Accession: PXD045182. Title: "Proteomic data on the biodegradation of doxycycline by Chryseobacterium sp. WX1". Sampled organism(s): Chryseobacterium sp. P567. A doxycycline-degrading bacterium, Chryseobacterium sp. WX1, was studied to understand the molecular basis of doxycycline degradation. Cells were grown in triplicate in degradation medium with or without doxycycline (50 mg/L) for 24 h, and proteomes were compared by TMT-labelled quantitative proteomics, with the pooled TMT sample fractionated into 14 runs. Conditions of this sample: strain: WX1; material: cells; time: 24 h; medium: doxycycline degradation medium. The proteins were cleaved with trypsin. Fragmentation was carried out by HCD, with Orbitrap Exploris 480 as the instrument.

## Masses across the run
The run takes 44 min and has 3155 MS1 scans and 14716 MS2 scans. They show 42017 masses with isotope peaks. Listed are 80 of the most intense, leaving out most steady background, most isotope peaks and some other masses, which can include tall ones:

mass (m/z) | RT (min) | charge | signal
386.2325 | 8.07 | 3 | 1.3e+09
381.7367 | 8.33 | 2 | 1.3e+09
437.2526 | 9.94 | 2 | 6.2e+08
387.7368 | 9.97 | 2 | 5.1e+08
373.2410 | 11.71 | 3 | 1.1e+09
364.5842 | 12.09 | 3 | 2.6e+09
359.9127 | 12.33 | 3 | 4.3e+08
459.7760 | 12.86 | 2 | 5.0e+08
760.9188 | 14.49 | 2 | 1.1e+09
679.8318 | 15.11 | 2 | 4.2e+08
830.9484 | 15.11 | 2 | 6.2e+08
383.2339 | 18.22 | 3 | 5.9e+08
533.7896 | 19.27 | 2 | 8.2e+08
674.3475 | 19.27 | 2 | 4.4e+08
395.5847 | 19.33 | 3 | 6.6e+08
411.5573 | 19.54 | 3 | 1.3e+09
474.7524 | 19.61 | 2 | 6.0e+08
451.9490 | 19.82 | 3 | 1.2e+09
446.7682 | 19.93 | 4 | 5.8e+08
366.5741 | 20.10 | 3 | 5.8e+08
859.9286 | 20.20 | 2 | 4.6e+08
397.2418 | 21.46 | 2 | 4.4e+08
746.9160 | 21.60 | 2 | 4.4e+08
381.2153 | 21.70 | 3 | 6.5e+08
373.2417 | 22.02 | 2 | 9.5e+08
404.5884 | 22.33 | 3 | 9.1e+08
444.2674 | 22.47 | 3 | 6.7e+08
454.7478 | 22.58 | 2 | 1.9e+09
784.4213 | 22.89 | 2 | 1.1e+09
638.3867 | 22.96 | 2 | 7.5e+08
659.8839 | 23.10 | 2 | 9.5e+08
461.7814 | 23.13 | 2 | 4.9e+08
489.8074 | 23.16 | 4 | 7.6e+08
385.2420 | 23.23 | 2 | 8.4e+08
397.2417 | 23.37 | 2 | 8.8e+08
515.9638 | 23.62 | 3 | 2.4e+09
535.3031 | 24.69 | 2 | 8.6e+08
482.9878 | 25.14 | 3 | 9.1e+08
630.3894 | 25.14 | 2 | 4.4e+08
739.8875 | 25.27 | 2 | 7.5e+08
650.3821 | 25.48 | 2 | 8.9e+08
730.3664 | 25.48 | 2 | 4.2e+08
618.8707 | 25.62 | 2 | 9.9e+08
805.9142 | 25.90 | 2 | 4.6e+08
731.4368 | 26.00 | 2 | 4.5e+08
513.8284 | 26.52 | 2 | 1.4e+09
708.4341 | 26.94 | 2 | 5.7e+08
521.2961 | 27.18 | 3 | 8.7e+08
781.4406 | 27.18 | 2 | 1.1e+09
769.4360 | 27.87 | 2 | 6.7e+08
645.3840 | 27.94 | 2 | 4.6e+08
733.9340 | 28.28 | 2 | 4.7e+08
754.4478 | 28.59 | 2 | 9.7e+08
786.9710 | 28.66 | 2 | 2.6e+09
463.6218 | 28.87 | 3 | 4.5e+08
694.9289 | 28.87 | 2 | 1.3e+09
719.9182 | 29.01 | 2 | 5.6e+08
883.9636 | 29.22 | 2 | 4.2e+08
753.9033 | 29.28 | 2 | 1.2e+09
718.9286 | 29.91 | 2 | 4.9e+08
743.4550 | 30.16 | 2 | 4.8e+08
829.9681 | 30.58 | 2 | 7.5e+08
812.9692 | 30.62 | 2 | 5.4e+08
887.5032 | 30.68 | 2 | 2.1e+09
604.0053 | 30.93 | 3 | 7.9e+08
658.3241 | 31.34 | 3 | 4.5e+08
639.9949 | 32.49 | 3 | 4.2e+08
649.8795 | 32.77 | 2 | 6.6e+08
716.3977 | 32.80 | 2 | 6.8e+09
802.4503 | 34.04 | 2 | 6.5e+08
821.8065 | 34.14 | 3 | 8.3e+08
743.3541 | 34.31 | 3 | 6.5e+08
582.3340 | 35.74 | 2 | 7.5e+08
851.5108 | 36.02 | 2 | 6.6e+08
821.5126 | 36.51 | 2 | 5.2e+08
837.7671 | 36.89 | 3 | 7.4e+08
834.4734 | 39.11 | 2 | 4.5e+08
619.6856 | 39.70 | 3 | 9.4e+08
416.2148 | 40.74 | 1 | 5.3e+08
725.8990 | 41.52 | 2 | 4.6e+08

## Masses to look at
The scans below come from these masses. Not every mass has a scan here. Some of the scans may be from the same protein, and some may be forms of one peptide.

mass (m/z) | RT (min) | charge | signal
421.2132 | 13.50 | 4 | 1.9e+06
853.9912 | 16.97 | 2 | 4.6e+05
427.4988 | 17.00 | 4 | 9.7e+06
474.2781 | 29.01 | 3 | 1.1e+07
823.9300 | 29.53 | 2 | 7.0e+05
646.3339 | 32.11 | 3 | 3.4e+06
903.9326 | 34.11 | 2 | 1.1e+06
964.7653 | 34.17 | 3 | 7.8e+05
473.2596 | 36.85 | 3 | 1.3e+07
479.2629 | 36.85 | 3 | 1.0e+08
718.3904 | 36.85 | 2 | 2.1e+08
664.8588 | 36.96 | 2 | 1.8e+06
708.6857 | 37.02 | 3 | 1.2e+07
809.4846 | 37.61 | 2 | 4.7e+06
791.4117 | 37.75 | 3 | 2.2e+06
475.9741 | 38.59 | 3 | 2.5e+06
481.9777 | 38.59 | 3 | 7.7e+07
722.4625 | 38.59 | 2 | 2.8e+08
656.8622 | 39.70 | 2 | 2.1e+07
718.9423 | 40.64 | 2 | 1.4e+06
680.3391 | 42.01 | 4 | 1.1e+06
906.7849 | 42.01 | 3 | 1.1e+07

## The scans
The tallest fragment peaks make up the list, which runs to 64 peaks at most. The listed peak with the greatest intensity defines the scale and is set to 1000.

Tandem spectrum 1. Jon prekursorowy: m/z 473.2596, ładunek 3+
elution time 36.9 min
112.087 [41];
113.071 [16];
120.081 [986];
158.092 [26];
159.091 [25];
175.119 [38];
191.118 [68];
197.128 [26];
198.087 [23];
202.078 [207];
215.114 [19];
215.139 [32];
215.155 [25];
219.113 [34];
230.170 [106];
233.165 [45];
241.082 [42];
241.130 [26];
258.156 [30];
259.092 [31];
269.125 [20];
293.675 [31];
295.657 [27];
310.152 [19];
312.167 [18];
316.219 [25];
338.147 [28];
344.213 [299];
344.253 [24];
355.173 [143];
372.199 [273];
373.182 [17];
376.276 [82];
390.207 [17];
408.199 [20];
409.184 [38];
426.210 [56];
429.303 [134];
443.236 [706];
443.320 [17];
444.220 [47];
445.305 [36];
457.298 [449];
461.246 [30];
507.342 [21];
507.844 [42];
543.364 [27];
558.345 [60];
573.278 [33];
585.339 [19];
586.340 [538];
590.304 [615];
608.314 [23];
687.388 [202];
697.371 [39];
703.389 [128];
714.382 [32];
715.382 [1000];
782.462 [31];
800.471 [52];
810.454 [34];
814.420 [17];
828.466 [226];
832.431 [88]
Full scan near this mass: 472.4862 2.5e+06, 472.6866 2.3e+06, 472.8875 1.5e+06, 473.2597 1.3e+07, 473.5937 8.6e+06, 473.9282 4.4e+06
Likeliest peptide: no confident match

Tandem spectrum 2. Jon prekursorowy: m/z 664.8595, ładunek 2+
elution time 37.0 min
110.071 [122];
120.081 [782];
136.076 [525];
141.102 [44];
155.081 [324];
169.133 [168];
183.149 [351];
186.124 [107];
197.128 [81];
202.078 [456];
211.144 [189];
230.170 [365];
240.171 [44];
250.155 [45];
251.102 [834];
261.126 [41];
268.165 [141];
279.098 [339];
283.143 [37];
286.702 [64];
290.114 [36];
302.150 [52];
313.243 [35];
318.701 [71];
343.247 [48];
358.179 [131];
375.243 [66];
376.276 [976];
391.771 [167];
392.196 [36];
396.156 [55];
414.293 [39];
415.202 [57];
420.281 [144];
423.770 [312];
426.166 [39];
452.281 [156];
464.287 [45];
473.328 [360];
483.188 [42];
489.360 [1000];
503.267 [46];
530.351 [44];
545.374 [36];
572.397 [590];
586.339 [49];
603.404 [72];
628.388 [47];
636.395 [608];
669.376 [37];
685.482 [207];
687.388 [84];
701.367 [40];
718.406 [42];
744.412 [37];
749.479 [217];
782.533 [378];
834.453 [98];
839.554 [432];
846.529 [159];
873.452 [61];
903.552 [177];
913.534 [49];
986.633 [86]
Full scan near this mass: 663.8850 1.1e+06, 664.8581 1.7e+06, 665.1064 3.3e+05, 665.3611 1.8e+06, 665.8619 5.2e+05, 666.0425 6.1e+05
Likeliest peptide: DYFGPLM[Oxidation]LK[TMT6plex] (confidence 99%)
Peak assignments: 120.08 is Imm-F, 136.08 is Imm-Y, 155.08 is internal GP, 183.15 is internal PL-CO, 211.14 is internal PL, 230.17 is tag ion, 251.10 is a2, 261.13 is internal LM[Oxidation], 268.17 is internal GPL, 279.10 is b2, 302.15 is internal FGP, 343.25 is y4-CH4SO^2, 358.18 is internal PLM[Oxidation], 375.24 is y4^2, 376.28 is y1, 391.77 is y5-CH4SO^2, 415.20 is internal GPLM[Oxidation], 420.28 is y6-CH4SO^2, 423.77 is y5^2, 426.17 is b3, 452.28 is y6^2, 483.19 is b4, 489.36 is y2, 572.40 is y3-CH4SO, 636.40 is y3, 685.48 is y4-CH4SO, 749.48 is y4, 782.53 is y5-CH4SO, 839.55 is y6-CH4SO, 846.53 is y5, 903.55 is y6

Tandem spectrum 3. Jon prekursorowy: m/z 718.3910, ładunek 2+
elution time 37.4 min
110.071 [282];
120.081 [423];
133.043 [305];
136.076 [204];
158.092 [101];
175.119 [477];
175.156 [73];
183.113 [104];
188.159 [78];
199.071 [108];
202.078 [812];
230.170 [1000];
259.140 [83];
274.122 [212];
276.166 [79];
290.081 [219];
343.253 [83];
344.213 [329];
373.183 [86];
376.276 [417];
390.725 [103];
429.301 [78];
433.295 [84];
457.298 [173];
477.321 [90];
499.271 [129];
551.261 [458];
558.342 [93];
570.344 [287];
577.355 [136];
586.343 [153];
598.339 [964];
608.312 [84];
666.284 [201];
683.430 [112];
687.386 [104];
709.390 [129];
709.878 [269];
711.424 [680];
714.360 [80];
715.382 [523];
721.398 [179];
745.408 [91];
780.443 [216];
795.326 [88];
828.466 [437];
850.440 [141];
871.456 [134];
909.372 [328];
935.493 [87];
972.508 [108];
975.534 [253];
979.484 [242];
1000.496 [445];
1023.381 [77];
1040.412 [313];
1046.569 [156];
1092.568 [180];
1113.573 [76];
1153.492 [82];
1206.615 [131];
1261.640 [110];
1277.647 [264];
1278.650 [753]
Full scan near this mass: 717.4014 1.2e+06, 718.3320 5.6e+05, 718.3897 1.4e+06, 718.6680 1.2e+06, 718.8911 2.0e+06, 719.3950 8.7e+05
Likeliest peptide: [TMT6plex]-NIEELFANTR (confidence 99%)
Peak assignments: 120.08 is Imm-F, 158.09 is y1-NH3, 175.12 is y1, 230.17 is tag ion, 259.14 is y2-NH3, 276.17 is y2, 344.21 is b1, 373.18 is y3-NH3, 429.30 is a2, 457.30 is b2, 558.34 is a3, 586.34 is b3, 608.31 is y5, 687.39 is a4, 709.39 is precursor-H2O^2, 709.88 is precursor-NH3^2, 715.38 is b4, 721.40 is y6, 828.47 is b5, 850.44 is y7, 975.53 is b6, 979.48 is y8, 1046.57 is b7, 1092.57 is y9

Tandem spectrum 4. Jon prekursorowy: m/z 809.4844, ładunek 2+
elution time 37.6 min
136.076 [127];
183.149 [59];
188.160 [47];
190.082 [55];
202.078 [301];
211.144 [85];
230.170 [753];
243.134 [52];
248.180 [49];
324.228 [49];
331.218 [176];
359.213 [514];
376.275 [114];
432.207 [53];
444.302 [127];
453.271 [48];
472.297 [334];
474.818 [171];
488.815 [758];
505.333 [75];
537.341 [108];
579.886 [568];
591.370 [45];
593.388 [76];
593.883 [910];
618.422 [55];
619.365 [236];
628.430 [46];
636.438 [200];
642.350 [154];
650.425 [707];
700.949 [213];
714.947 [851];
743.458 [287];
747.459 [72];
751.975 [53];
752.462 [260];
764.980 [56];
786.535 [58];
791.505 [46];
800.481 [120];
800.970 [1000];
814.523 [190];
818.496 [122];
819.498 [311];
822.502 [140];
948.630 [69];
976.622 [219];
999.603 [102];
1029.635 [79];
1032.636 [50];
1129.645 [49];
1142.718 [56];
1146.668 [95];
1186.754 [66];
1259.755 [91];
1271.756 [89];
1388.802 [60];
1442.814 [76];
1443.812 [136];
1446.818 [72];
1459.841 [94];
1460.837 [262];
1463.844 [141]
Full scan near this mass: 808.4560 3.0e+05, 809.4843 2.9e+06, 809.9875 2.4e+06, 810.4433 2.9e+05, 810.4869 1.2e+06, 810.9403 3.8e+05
Likeliest peptide: [TMT6plex]-EIFK[TMT6plex]PILEGN (confidence 99%)
Peak assignments: 183.15 is internal PI-CO, 190.08 is y2, 211.14 is internal PI, 230.17 is tag ion, 243.13 is internal LE, 324.23 is internal PIL, 331.22 is a1, 359.21 is b1, 432.21 is y4, 444.30 is a2, 453.27 is internal PILE, 472.30 is b2, 505.33 is internal FK[TMT6plex], 537.34 is b5^2, 591.37 is a3, 593.88 is b6^2, 619.37 is b3, 642.35 is y6, 650.43 is b7^2, 714.95 is b8^2, 743.46 is b9^2, 800.48 is precursor-H2O^2, 800.97 is precursor-NH3^2, 948.63 is a4, 976.62 is b4, 999.60 is y7, 1129.65 is y8-NH3, 1146.67 is y8, 1186.75 is b6, 1259.76 is y9

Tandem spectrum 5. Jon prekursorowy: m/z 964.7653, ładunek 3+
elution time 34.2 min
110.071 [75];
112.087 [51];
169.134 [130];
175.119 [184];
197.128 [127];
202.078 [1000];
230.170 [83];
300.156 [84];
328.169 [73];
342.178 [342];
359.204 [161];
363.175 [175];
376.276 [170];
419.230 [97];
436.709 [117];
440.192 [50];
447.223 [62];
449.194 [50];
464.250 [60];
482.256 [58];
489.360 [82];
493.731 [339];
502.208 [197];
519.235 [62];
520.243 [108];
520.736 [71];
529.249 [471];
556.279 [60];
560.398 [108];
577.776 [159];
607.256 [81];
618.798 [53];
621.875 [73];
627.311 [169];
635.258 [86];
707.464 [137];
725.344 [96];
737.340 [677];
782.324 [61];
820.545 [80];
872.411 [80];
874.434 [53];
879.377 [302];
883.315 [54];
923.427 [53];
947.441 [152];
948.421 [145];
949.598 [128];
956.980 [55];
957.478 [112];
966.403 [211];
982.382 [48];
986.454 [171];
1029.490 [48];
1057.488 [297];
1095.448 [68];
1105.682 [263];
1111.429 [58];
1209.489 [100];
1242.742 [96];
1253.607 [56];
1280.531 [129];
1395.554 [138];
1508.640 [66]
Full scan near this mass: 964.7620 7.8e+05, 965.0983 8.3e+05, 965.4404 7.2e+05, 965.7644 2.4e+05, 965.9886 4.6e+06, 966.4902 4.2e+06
Likeliest peptide: [TMT6plex]-DHNEFNAPVMLDANESPFGEC[Carbamidomethyl]NR (confidence 99%)
Peak assignments: 110.07 is Imm-H, 112.09 is Imm-R-NH3, 169.13 is internal PV-CO, 175.12 is y1, 197.13 is internal PV, 230.17 is tag ion, 300.16 is internal LDA, 328.17 is internal PVM, 363.18 is b4^2, 436.71 is b5^2, 440.19 is y7^2, 449.19 is y3, 464.25 is b2-H2O, 482.26 is b2, 493.73 is b6^2, 520.24 is b7-H2O^2, 520.74 is b7-NH3^2, 529.25 is b7^2, 556.28 is internal PVMLD, 577.78 is b8^2, 618.80 is b9-NH3^2, 627.31 is b9^2, 635.26 is y5, 725.34 is b4, 782.32 is y6, 872.41 is b5, 879.38 is y7, 966.40 is y8, 986.45 is b6, 1029.49 is a7, 1057.49 is b7, 1095.45 is y9, 1209.49 is y10, 1253.61 is b9, 1280.53 is y11, 1395.55 is y12, 1508.64 is y13

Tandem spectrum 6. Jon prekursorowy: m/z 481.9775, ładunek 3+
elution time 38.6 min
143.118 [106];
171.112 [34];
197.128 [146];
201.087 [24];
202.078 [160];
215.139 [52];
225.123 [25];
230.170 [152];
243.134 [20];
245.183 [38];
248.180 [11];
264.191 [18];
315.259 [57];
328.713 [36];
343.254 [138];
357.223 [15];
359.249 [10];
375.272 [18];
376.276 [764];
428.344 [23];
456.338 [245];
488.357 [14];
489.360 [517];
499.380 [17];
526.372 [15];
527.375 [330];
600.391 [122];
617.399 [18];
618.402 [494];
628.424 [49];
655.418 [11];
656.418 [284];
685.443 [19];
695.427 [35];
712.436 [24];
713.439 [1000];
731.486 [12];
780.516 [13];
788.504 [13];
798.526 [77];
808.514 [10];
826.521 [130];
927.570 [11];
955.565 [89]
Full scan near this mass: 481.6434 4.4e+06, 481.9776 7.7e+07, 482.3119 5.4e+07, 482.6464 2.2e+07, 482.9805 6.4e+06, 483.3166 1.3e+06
Likeliest peptide: [TMT6plex]-LLAEGIELK[TMT6plex] (confidence 99%)
Peak assignments: 143.12 is internal GI-CO, 171.11 is internal GI, 201.09 is internal AE, 215.14 is internal IE-CO, 225.12 is internal IE-H2O, 230.17 is tag ion, 243.13 is internal IE, 245.18 is y2^2, 315.26 is a1, 343.25 is b1, 359.25 is y1-NH3, 376.28 is y1, 428.34 is a2, 456.34 is b2, 489.36 is y2, 499.38 is a3, 527.38 is b3, 600.39 is y3-H2O, 618.40 is y3, 628.42 is a4, 656.42 is b4, 685.44 is a5, 695.43 is b5-H2O, 713.44 is b5, 731.49 is y4, 788.50 is y5, 798.53 is a6, 808.51 is b6-H2O, 826.52 is b6, 927.57 is a7, 955.57 is b7

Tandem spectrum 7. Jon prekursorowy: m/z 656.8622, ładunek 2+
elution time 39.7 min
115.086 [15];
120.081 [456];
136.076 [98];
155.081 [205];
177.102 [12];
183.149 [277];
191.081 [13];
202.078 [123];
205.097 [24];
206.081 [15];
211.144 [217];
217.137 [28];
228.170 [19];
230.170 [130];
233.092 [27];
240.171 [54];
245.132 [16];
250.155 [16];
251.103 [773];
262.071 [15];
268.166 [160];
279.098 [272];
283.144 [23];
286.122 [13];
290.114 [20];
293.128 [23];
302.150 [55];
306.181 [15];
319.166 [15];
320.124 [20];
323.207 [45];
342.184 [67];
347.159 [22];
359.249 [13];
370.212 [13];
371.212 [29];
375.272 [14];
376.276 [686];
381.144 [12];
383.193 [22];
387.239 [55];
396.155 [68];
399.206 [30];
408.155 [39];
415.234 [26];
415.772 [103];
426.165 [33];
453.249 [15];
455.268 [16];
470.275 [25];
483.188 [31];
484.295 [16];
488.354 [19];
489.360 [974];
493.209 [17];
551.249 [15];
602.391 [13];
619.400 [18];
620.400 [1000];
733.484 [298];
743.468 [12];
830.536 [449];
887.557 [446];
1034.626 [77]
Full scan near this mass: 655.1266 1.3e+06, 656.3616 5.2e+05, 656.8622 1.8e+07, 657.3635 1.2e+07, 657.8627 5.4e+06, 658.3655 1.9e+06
Compared with scan 2, the neutral mass is about 15.99 Da lighter. The peaks in common include that scan's b2, b3, b4, y1 and y2. Moved by the same mass, divided by the ion's charge: that scan's y3 to 620.40, y4 to 733.48, y5 to 830.54, y5^2 to 415.77, y6 to 887.56.
Likeliest peptide: DYFGPLMLK[TMT6plex] (confidence 99%)
Peak assignments: 120.08 is Imm-F, 136.08 is Imm-Y, 155.08 is internal GP, 177.10 is internal FG-CO, 183.15 is internal PL-CO, 205.10 is internal FG, 211.14 is internal PL, 217.14 is internal LM-CO, 230.17 is tag ion, 245.13 is internal LM, 251.10 is a2, 268.17 is internal GPL, 279.10 is b2, 302.15 is internal FGP, 342.18 is internal PLM, 359.25 is y1-NH3, 376.28 is y1, 399.21 is internal GPLM, 408.16 is b3-H2O, 415.23 is internal FGPL, 415.77 is y5^2, 426.17 is b3, 455.27 is internal PLML, 483.19 is b4, 489.36 is y2, 602.39 is y3-H2O, 620.40 is y3, 733.48 is y4, 830.54 is y5, 887.56 is y6, 1034.63 is y7

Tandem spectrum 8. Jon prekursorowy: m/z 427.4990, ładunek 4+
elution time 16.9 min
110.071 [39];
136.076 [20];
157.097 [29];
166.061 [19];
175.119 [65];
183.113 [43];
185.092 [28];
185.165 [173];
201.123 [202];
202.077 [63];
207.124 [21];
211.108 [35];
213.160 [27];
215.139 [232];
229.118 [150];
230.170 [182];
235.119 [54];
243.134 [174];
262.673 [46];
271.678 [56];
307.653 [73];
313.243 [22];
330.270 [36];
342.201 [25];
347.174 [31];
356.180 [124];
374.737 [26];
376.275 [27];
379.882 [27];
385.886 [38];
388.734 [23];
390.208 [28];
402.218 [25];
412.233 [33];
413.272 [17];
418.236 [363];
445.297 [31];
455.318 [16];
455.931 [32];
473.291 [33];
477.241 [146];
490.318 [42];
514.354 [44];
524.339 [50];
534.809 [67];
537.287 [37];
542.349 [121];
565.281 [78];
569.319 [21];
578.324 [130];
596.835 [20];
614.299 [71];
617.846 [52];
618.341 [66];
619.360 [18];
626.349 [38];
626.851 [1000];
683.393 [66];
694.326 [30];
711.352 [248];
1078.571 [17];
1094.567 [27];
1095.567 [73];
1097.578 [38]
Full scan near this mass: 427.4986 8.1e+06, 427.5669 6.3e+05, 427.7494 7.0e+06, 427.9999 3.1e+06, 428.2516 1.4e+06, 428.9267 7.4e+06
Likeliest peptide: IEVIPSK[TMT6plex]PHSSQR (confidence 99%)
Peak assignments: 110.07 is Imm-H, 157.10 is internal PS-CO, 175.12 is y1, 185.09 is internal PS, 185.17 is internal VI-CO, 201.12 is internal EV-CO, 207.12 is internal PH-CO, 211.11 is internal EV-H2O, 213.16 is internal VI, 215.14 is a2, 229.12 is internal EV, 230.17 is tag ion, 235.12 is internal PH, 243.13 is b2, 307.65 is y5^2, 342.20 is b3, 347.17 is y6-H2O^2, 356.18 is y6^2, 385.89 is y8^3, 390.21 is y3, 418.24 is y9^3, 445.30 is internal SK[TMT6plex], 455.32 is internal K[TMT6plex]P, 455.93 is y10^3, 477.24 is y4, 524.34 is internal PSK[TMT6plex]-H2O, 534.81 is y7^2, 542.35 is internal PSK[TMT6plex], 569.32 is y8-H2O^2, 578.32 is y8^2, 614.30 is y5, 617.85 is y9-H2O^2, 618.34 is y9-NH3^2, 626.85 is y9^2, 683.39 is y10^2, 694.33 is y6-NH3, 711.35 is y6

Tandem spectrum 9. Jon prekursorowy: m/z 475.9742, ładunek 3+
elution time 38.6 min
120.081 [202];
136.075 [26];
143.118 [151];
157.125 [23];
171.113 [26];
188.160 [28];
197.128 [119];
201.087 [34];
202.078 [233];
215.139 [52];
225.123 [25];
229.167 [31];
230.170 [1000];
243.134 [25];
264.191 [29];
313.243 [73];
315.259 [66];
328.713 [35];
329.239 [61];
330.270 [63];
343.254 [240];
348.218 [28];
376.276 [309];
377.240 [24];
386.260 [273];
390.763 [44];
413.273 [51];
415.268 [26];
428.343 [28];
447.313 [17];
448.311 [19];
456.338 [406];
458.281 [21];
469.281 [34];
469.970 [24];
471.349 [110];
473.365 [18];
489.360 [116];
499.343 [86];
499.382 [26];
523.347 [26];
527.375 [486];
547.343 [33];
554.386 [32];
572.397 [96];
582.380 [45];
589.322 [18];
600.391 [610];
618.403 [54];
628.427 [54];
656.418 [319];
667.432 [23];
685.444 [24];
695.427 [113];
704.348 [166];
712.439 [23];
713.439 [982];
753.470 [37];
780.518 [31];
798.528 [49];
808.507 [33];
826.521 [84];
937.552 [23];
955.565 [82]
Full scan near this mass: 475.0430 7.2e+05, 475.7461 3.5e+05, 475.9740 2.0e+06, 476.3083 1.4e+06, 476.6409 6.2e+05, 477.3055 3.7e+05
Relative to scan 6, the neutral mass is about 18.01 Da lighter. Recurring here: that scan's b1, b2, b3, b4, b5, b6, y1 and y2. Moved by the same mass: that scan's b7 to 937.55, y3 to 600.39.
Likeliest peptide: [TMT6plex]-LLAEGIE[Dehydrated]LK[TMT6plex] (confidence 90%)
Peak assignments: 143.12 is internal GI-CO, 171.11 is internal GI, 197.13 is internal IE[Dehydrated]-CO, 201.09 is internal AE, 225.12 is internal IE[Dehydrated], 230.17 is tag ion, 315.26 is a1, 343.25 is b1, 376.28 is y1, 377.24 is y5-NH3^2, 428.34 is a2, 456.34 is b2, 469.97 is precursor-H2O^3, 471.35 is y2-H2O, 489.36 is y2, 499.38 is a3, 527.38 is b3, 582.38 is y3-H2O, 600.39 is y3, 628.43 is a4, 656.42 is b4, 685.44 is a5, 695.43 is b5-H2O, 713.44 is b5, 753.47 is y5-NH3, 798.53 is a6, 808.51 is b6-H2O, 826.52 is b6, 937.55 is b7

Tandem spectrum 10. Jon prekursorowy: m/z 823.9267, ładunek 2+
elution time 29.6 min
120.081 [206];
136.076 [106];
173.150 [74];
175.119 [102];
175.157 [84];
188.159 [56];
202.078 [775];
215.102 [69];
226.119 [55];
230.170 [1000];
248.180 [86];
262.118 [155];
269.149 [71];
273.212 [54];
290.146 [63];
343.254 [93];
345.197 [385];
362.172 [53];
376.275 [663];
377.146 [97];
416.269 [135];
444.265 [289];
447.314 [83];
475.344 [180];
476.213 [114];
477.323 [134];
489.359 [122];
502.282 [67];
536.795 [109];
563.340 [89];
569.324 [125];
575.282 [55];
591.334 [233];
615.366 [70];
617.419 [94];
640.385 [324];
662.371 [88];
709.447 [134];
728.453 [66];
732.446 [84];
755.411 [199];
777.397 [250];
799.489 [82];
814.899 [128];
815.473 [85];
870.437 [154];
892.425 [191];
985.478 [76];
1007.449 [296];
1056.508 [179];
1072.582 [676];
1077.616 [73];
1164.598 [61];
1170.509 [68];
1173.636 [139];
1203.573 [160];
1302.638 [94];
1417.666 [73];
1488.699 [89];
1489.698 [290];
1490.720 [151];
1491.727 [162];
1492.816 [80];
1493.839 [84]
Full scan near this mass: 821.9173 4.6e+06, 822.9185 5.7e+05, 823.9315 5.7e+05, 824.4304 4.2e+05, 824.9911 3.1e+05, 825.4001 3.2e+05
Likeliest peptide: [TMT6plex]-DVFADDDYTK[TMT6plex] (confidence 90%)
Peak assignments: 120.08 is Imm-F, 136.08 is Imm-Y, 230.17 is tag ion, 345.20 is b1, 376.28 is y1, 416.27 is a2, 444.27 is b2, 477.32 is y2, 563.34 is a3, 591.33 is b3, 640.39 is y3, 662.37 is b4, 755.41 is y4, 777.40 is b5, 870.44 is y5, 892.43 is b6, 1007.45 is b7, 1056.51 is y7, 1170.51 is b8, 1203.57 is y8, 1302.64 is y9

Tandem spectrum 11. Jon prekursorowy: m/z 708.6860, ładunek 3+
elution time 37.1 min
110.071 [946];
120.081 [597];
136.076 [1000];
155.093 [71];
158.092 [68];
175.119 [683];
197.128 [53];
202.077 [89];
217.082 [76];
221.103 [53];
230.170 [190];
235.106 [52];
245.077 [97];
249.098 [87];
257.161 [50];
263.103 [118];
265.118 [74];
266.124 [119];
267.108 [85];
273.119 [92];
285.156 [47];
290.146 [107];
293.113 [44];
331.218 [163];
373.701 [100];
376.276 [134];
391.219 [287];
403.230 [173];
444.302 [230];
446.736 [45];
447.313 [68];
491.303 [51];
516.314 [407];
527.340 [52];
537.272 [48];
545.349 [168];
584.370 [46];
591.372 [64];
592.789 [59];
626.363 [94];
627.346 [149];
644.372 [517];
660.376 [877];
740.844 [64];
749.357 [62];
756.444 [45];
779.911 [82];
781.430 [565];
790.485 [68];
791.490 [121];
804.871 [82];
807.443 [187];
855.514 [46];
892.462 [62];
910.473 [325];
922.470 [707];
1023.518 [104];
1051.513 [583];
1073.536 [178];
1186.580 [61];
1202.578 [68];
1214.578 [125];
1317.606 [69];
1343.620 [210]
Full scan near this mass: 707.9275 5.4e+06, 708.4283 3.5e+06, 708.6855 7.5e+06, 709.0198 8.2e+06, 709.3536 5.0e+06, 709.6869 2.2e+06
Likeliest peptide: [TMT6plex]-TITDFDEYEHQLLDR (confidence 99%)
Peak assignments: 110.07 is Imm-H, 120.08 is Imm-F, 136.08 is Imm-Y, 158.09 is y1-NH3, 175.12 is y1, 217.08 is internal TD, 230.17 is tag ion, 235.11 is internal DF-CO, 245.08 is internal DE, 249.10 is internal EH-H2O, 263.10 is internal DF, 265.12 is internal EY-CO, 266.12 is internal HQ, 267.11 is internal EH, 273.12 is y2-NH3, 290.15 is y2, 293.11 is internal EY, 331.22 is b1, 391.22 is y6^2, 403.23 is y3, 444.30 is b2, 446.74 is y7-H2O^2, 516.31 is y4, 527.34 is b3-H2O, 537.27 is y8^2, 545.35 is b3, 592.79 is y9-H2O^2, 626.36 is y5-H2O, 627.35 is y5-NH3, 644.37 is y5, 660.38 is b4, 740.84 is b10^2, 781.43 is y6, 804.87 is b11^2, 807.44 is b5, 892.46 is y7-H2O, 910.47 is y7, 922.47 is b6, 1023.52 is a7, 1051.51 is b7, 1073.54 is y8, 1186.58 is a8, 1202.58 is y9, 1214.58 is b8, 1317.61 is y10, 1343.62 is b9

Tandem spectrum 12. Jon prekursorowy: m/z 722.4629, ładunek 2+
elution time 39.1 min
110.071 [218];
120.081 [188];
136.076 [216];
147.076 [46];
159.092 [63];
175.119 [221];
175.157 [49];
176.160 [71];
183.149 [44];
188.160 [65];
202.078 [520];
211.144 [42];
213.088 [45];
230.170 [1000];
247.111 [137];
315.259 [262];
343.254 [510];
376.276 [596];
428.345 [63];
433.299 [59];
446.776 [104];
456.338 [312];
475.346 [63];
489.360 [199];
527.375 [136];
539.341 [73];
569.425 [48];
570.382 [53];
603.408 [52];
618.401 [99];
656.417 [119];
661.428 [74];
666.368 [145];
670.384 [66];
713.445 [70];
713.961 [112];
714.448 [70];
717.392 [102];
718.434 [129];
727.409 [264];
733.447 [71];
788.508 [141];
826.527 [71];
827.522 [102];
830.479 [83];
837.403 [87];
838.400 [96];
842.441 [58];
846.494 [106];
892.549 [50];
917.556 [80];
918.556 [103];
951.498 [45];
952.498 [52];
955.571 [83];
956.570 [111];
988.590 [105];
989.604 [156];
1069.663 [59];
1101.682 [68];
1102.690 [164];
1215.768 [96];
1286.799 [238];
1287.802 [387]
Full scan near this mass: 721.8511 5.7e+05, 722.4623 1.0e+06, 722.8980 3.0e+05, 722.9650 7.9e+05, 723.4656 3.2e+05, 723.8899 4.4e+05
Same neutral mass as scan 6, at another charge. Shared peaks include scan 6's b4, b5, b6, b7, y1, y2, y3 and y5.
Likeliest peptide: [TMT6plex]-LLAEGIELK[TMT6plex] (confidence 99%)
Peak assignments: 230.17 is tag ion, 315.26 is a1, 343.25 is b1, 376.28 is y1, 428.35 is a2, 456.34 is b2, 489.36 is y2, 527.38 is b3, 618.40 is y3, 656.42 is b4, 713.45 is b5, 788.51 is y5, 826.53 is b6, 917.56 is y6, 955.57 is b7, 988.59 is y7, 1101.68 is y8

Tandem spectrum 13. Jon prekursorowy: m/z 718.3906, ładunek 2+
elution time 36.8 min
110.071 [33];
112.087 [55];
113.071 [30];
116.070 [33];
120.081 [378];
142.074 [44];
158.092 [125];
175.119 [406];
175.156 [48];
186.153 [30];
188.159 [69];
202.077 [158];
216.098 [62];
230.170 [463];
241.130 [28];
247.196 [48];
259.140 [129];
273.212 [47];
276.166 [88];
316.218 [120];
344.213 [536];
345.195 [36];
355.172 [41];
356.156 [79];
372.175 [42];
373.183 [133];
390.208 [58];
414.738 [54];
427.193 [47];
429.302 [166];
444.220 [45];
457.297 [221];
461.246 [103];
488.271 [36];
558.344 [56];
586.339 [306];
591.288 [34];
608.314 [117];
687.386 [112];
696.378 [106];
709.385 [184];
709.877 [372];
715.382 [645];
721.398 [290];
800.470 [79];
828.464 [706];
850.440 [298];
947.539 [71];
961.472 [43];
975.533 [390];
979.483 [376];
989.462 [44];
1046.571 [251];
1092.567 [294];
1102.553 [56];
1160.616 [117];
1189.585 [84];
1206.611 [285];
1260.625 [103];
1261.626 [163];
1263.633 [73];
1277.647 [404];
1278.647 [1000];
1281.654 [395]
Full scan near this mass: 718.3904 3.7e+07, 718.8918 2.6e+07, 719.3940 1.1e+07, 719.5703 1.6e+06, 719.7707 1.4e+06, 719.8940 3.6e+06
The same precursor as scan 3. Shared peaks include scan 3's b7, y1, y2, y5, y6, y7, y8 and y9.
Likeliest peptide: [TMT6plex]-NIEELFANTR (confidence 99%)
Peak assignments: 112.09 is Imm-R-NH3, 120.08 is Imm-F, 158.09 is y1-NH3, 175.12 is y1, 216.10 is internal NT, 230.17 is tag ion, 259.14 is y2-NH3, 276.17 is y2, 316.22 is a1, 344.21 is b1, 372.18 is internal IEE, 373.18 is y3-NH3, 390.21 is y3, 429.30 is a2, 444.22 is y4-NH3, 457.30 is b2, 461.25 is y4, 558.34 is a3, 586.34 is b3, 591.29 is y5-NH3, 608.31 is y5, 687.39 is a4, 709.39 is precursor-H2O^2, 709.88 is precursor-NH3^2, 715.38 is b4, 721.40 is y6, 800.47 is a5, 828.46 is b5, 850.44 is y7, 947.54 is a6, 961.47 is y8-H2O, 975.53 is b6, 979.48 is y8, 1046.57 is b7, 1092.57 is y9, 1160.62 is b8

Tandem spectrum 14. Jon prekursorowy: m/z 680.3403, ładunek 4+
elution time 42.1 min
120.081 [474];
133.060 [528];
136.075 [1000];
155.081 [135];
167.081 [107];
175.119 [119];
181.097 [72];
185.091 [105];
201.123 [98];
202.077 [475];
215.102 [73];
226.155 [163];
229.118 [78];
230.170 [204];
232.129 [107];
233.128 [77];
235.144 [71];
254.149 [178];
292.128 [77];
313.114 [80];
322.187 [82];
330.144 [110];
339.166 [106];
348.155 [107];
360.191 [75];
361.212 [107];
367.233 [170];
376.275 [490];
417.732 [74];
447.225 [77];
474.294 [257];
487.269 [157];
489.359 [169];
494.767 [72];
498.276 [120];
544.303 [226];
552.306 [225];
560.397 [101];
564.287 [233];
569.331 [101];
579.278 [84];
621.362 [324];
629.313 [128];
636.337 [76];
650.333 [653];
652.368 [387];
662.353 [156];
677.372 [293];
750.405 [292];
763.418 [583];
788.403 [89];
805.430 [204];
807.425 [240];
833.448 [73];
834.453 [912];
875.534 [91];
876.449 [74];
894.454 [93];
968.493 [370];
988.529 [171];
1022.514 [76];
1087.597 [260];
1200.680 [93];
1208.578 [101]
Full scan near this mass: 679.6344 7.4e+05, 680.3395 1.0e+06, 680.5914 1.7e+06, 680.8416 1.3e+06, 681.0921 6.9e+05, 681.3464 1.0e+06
Likeliest peptide: [TMT6plex]-MLFEGSQADLNDTVYQLNQFR (confidence 99%)
Peak assignments: 120.08 is Imm-F, 136.08 is Imm-Y, 175.12 is y1, 230.17 is tag ion, 322.19 is y2, 361.21 is b1, 447.23 is internal LFEG, 474.29 is b2, 564.29 is y4, 621.36 is b3, 677.37 is y5, 750.41 is b4, 788.40 is y6-NH3, 805.43 is y6, 807.43 is b5, 876.45 is b6-H2O, 894.45 is b6, 968.49 is y7, 1022.51 is b7, 1208.58 is b9

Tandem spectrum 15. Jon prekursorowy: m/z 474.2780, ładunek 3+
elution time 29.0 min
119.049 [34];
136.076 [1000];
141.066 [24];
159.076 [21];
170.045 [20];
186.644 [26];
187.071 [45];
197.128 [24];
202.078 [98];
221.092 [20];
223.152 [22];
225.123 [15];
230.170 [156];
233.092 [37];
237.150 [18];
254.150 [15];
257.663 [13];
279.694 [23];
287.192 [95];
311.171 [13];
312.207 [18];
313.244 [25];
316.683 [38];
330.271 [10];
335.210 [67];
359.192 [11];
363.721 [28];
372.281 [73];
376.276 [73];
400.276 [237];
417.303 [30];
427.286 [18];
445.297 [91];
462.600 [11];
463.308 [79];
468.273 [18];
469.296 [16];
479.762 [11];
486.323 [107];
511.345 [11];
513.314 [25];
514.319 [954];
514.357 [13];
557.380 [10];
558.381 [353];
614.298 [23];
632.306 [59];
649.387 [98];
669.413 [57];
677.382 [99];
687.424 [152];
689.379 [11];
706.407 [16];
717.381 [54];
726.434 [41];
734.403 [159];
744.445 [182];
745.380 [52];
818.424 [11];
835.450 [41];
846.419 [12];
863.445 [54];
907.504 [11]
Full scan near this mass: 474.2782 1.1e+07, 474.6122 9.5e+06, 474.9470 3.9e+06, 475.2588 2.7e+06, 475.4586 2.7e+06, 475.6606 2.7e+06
Likeliest peptide: [TMT6plex]-GLNYGELS[Dehydrated]K[TMT6plex] (confidence 90%)
Peak assignments: 136.08 is Imm-Y, 159.08 is internal GE-CO, 187.07 is internal GE, 221.09 is internal YG, 223.15 is y2^2, 230.17 is tag ion, 279.69 is y3^2, 287.19 is b1, 335.21 is y4-H2O^2, 363.72 is y5-H2O^2, 372.28 is a2, 376.28 is y1, 400.28 is b2, 427.29 is y2-H2O, 445.30 is y2, 468.27 is precursor-H2O^3, 486.32 is a3, 514.32 is b3, 558.38 is y3, 649.39 is a4, 669.41 is y4-H2O, 677.38 is b4, 687.42 is y4, 706.41 is a5, 717.38 is b5-NH3, 726.43 is y5-H2O, 734.40 is b5, 744.45 is y5, 835.45 is a6, 846.42 is b6-NH3, 863.45 is b6, 907.50 is y6

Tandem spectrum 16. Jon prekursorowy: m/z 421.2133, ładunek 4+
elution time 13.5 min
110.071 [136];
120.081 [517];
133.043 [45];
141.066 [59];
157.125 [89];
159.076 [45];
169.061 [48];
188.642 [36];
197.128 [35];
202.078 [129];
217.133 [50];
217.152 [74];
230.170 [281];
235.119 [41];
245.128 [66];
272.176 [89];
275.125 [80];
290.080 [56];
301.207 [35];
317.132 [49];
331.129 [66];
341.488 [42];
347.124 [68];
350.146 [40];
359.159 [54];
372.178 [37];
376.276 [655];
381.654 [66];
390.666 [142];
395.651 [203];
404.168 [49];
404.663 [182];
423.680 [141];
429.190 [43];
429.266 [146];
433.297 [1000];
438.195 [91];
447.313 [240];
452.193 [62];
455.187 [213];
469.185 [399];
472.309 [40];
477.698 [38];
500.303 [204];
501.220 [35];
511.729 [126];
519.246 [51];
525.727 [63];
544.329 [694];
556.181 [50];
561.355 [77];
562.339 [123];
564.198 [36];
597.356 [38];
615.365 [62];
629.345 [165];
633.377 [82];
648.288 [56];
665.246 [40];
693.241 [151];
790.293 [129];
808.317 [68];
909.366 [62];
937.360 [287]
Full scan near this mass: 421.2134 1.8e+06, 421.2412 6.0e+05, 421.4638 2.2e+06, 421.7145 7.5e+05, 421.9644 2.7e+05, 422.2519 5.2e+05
Likeliest peptide: FPHHEC[Carbamidomethyl]EIAQGK[TMT6plex] (confidence 99%)
Peak assignments: 110.07 is Imm-H, 120.08 is Imm-F, 133.04 is Imm-C(cam), 188.64 is y1^2, 217.13 is a2, 217.15 is y2^2, 230.17 is tag ion, 235.12 is internal PH, 245.13 is b2, 275.13 is internal HH, 290.08 is internal EC[Carbamidomethyl], 372.18 is internal PHH, 376.28 is y1, 404.17 is internal HHE, 404.66 is b6^2, 433.30 is y2, 469.19 is b7^2, 501.22 is internal PHHE, 519.25 is b4, 525.73 is b8^2, 544.33 is y3-NH3, 556.18 is internal HEC[Carbamidomethyl]E, 561.36 is y3, 564.20 is internal HHEC[Carbamidomethyl], 615.37 is y4-NH3, 648.29 is b5, 790.29 is internal PHHEC[Carbamidomethyl]E, 808.32 is b6, 909.37 is a7, 937.36 is b7

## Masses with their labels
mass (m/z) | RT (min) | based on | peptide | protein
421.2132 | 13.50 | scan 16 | FPHHEC[Carbamidomethyl]EIAQGK[TMT6plex] | cysS
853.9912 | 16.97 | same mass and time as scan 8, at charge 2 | IEVIPSK[TMT6plex]PHSSQR | NADP-dependent malic enzyme (A0A411DSP2)
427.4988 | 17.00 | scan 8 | IEVIPSK[TMT6plex]PHSSQR | NADP-dependent malic enzyme (A0A411DSP2)
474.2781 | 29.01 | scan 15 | [TMT6plex]-GLNYGELS[Dehydrated]K[TMT6plex] | cysS
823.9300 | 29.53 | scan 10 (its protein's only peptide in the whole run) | [TMT6plex]-DVFADDDYTK[TMT6plex] | asd (rests on one peptide)
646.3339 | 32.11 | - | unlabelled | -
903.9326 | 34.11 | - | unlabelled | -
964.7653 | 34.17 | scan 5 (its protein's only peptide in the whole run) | [TMT6plex]-DHNEFNAPVMLDANESPFGEC[Carbamidomethyl]NR | hisC (rests on one peptide)
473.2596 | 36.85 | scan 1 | unlabelled | -
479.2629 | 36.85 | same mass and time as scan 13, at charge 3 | [TMT6plex]-NIEELFANTR | cysS
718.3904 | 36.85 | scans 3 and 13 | [TMT6plex]-NIEELFANTR | cysS
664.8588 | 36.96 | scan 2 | DYFGPLM[Oxidation]LK[TMT6plex] | NADP-dependent malic enzyme (A0A411DSP2)
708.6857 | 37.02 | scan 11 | [TMT6plex]-TITDFDEYEHQLLDR | NADP-dependent malic enzyme (A0A411DSP2)
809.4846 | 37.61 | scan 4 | [TMT6plex]-EIFK[TMT6plex]PILEGN | cysS
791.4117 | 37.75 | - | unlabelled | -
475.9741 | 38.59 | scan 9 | [TMT6plex]-LLAEGIE[Dehydrated]LK[TMT6plex] | cysS
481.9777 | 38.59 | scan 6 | [TMT6plex]-LLAEGIELK[TMT6plex] | cysS
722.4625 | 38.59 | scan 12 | [TMT6plex]-LLAEGIELK[TMT6plex] | cysS
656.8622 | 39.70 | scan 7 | DYFGPLMLK[TMT6plex] | NADP-dependent malic enzyme (A0A411DSP2)
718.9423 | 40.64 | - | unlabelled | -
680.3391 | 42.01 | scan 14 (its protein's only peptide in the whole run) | [TMT6plex]-MLFEGSQADLNDTVYQLNQFR | Uncharacterized protein (A0A411DS15) (rests on one peptide)
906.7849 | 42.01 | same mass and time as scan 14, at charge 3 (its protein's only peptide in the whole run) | [TMT6plex]-MLFEGSQADLNDTVYQLNQFR | Uncharacterized protein (A0A411DS15) (rests on one peptide)

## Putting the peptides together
- Scans 2, 7, 8 and 11: 3 peptides of NADP-dependent malic enzyme (EU348_20275, A0A411DSP2, Chryseobacterium indologenes). These scans cover residues 28-40, 414-428 and 540-548 of its 761 residues.
- Scans 3, 4, 6, 9, 12, 13, 15 and 16: 5 peptides of Cysteine--tRNA ligase (cysS, A0A411DND7, Chryseobacterium indologenes). These scans cover residues 14-23, 163-171, 173-182, 248-259 and 469-477 of its 488 residues.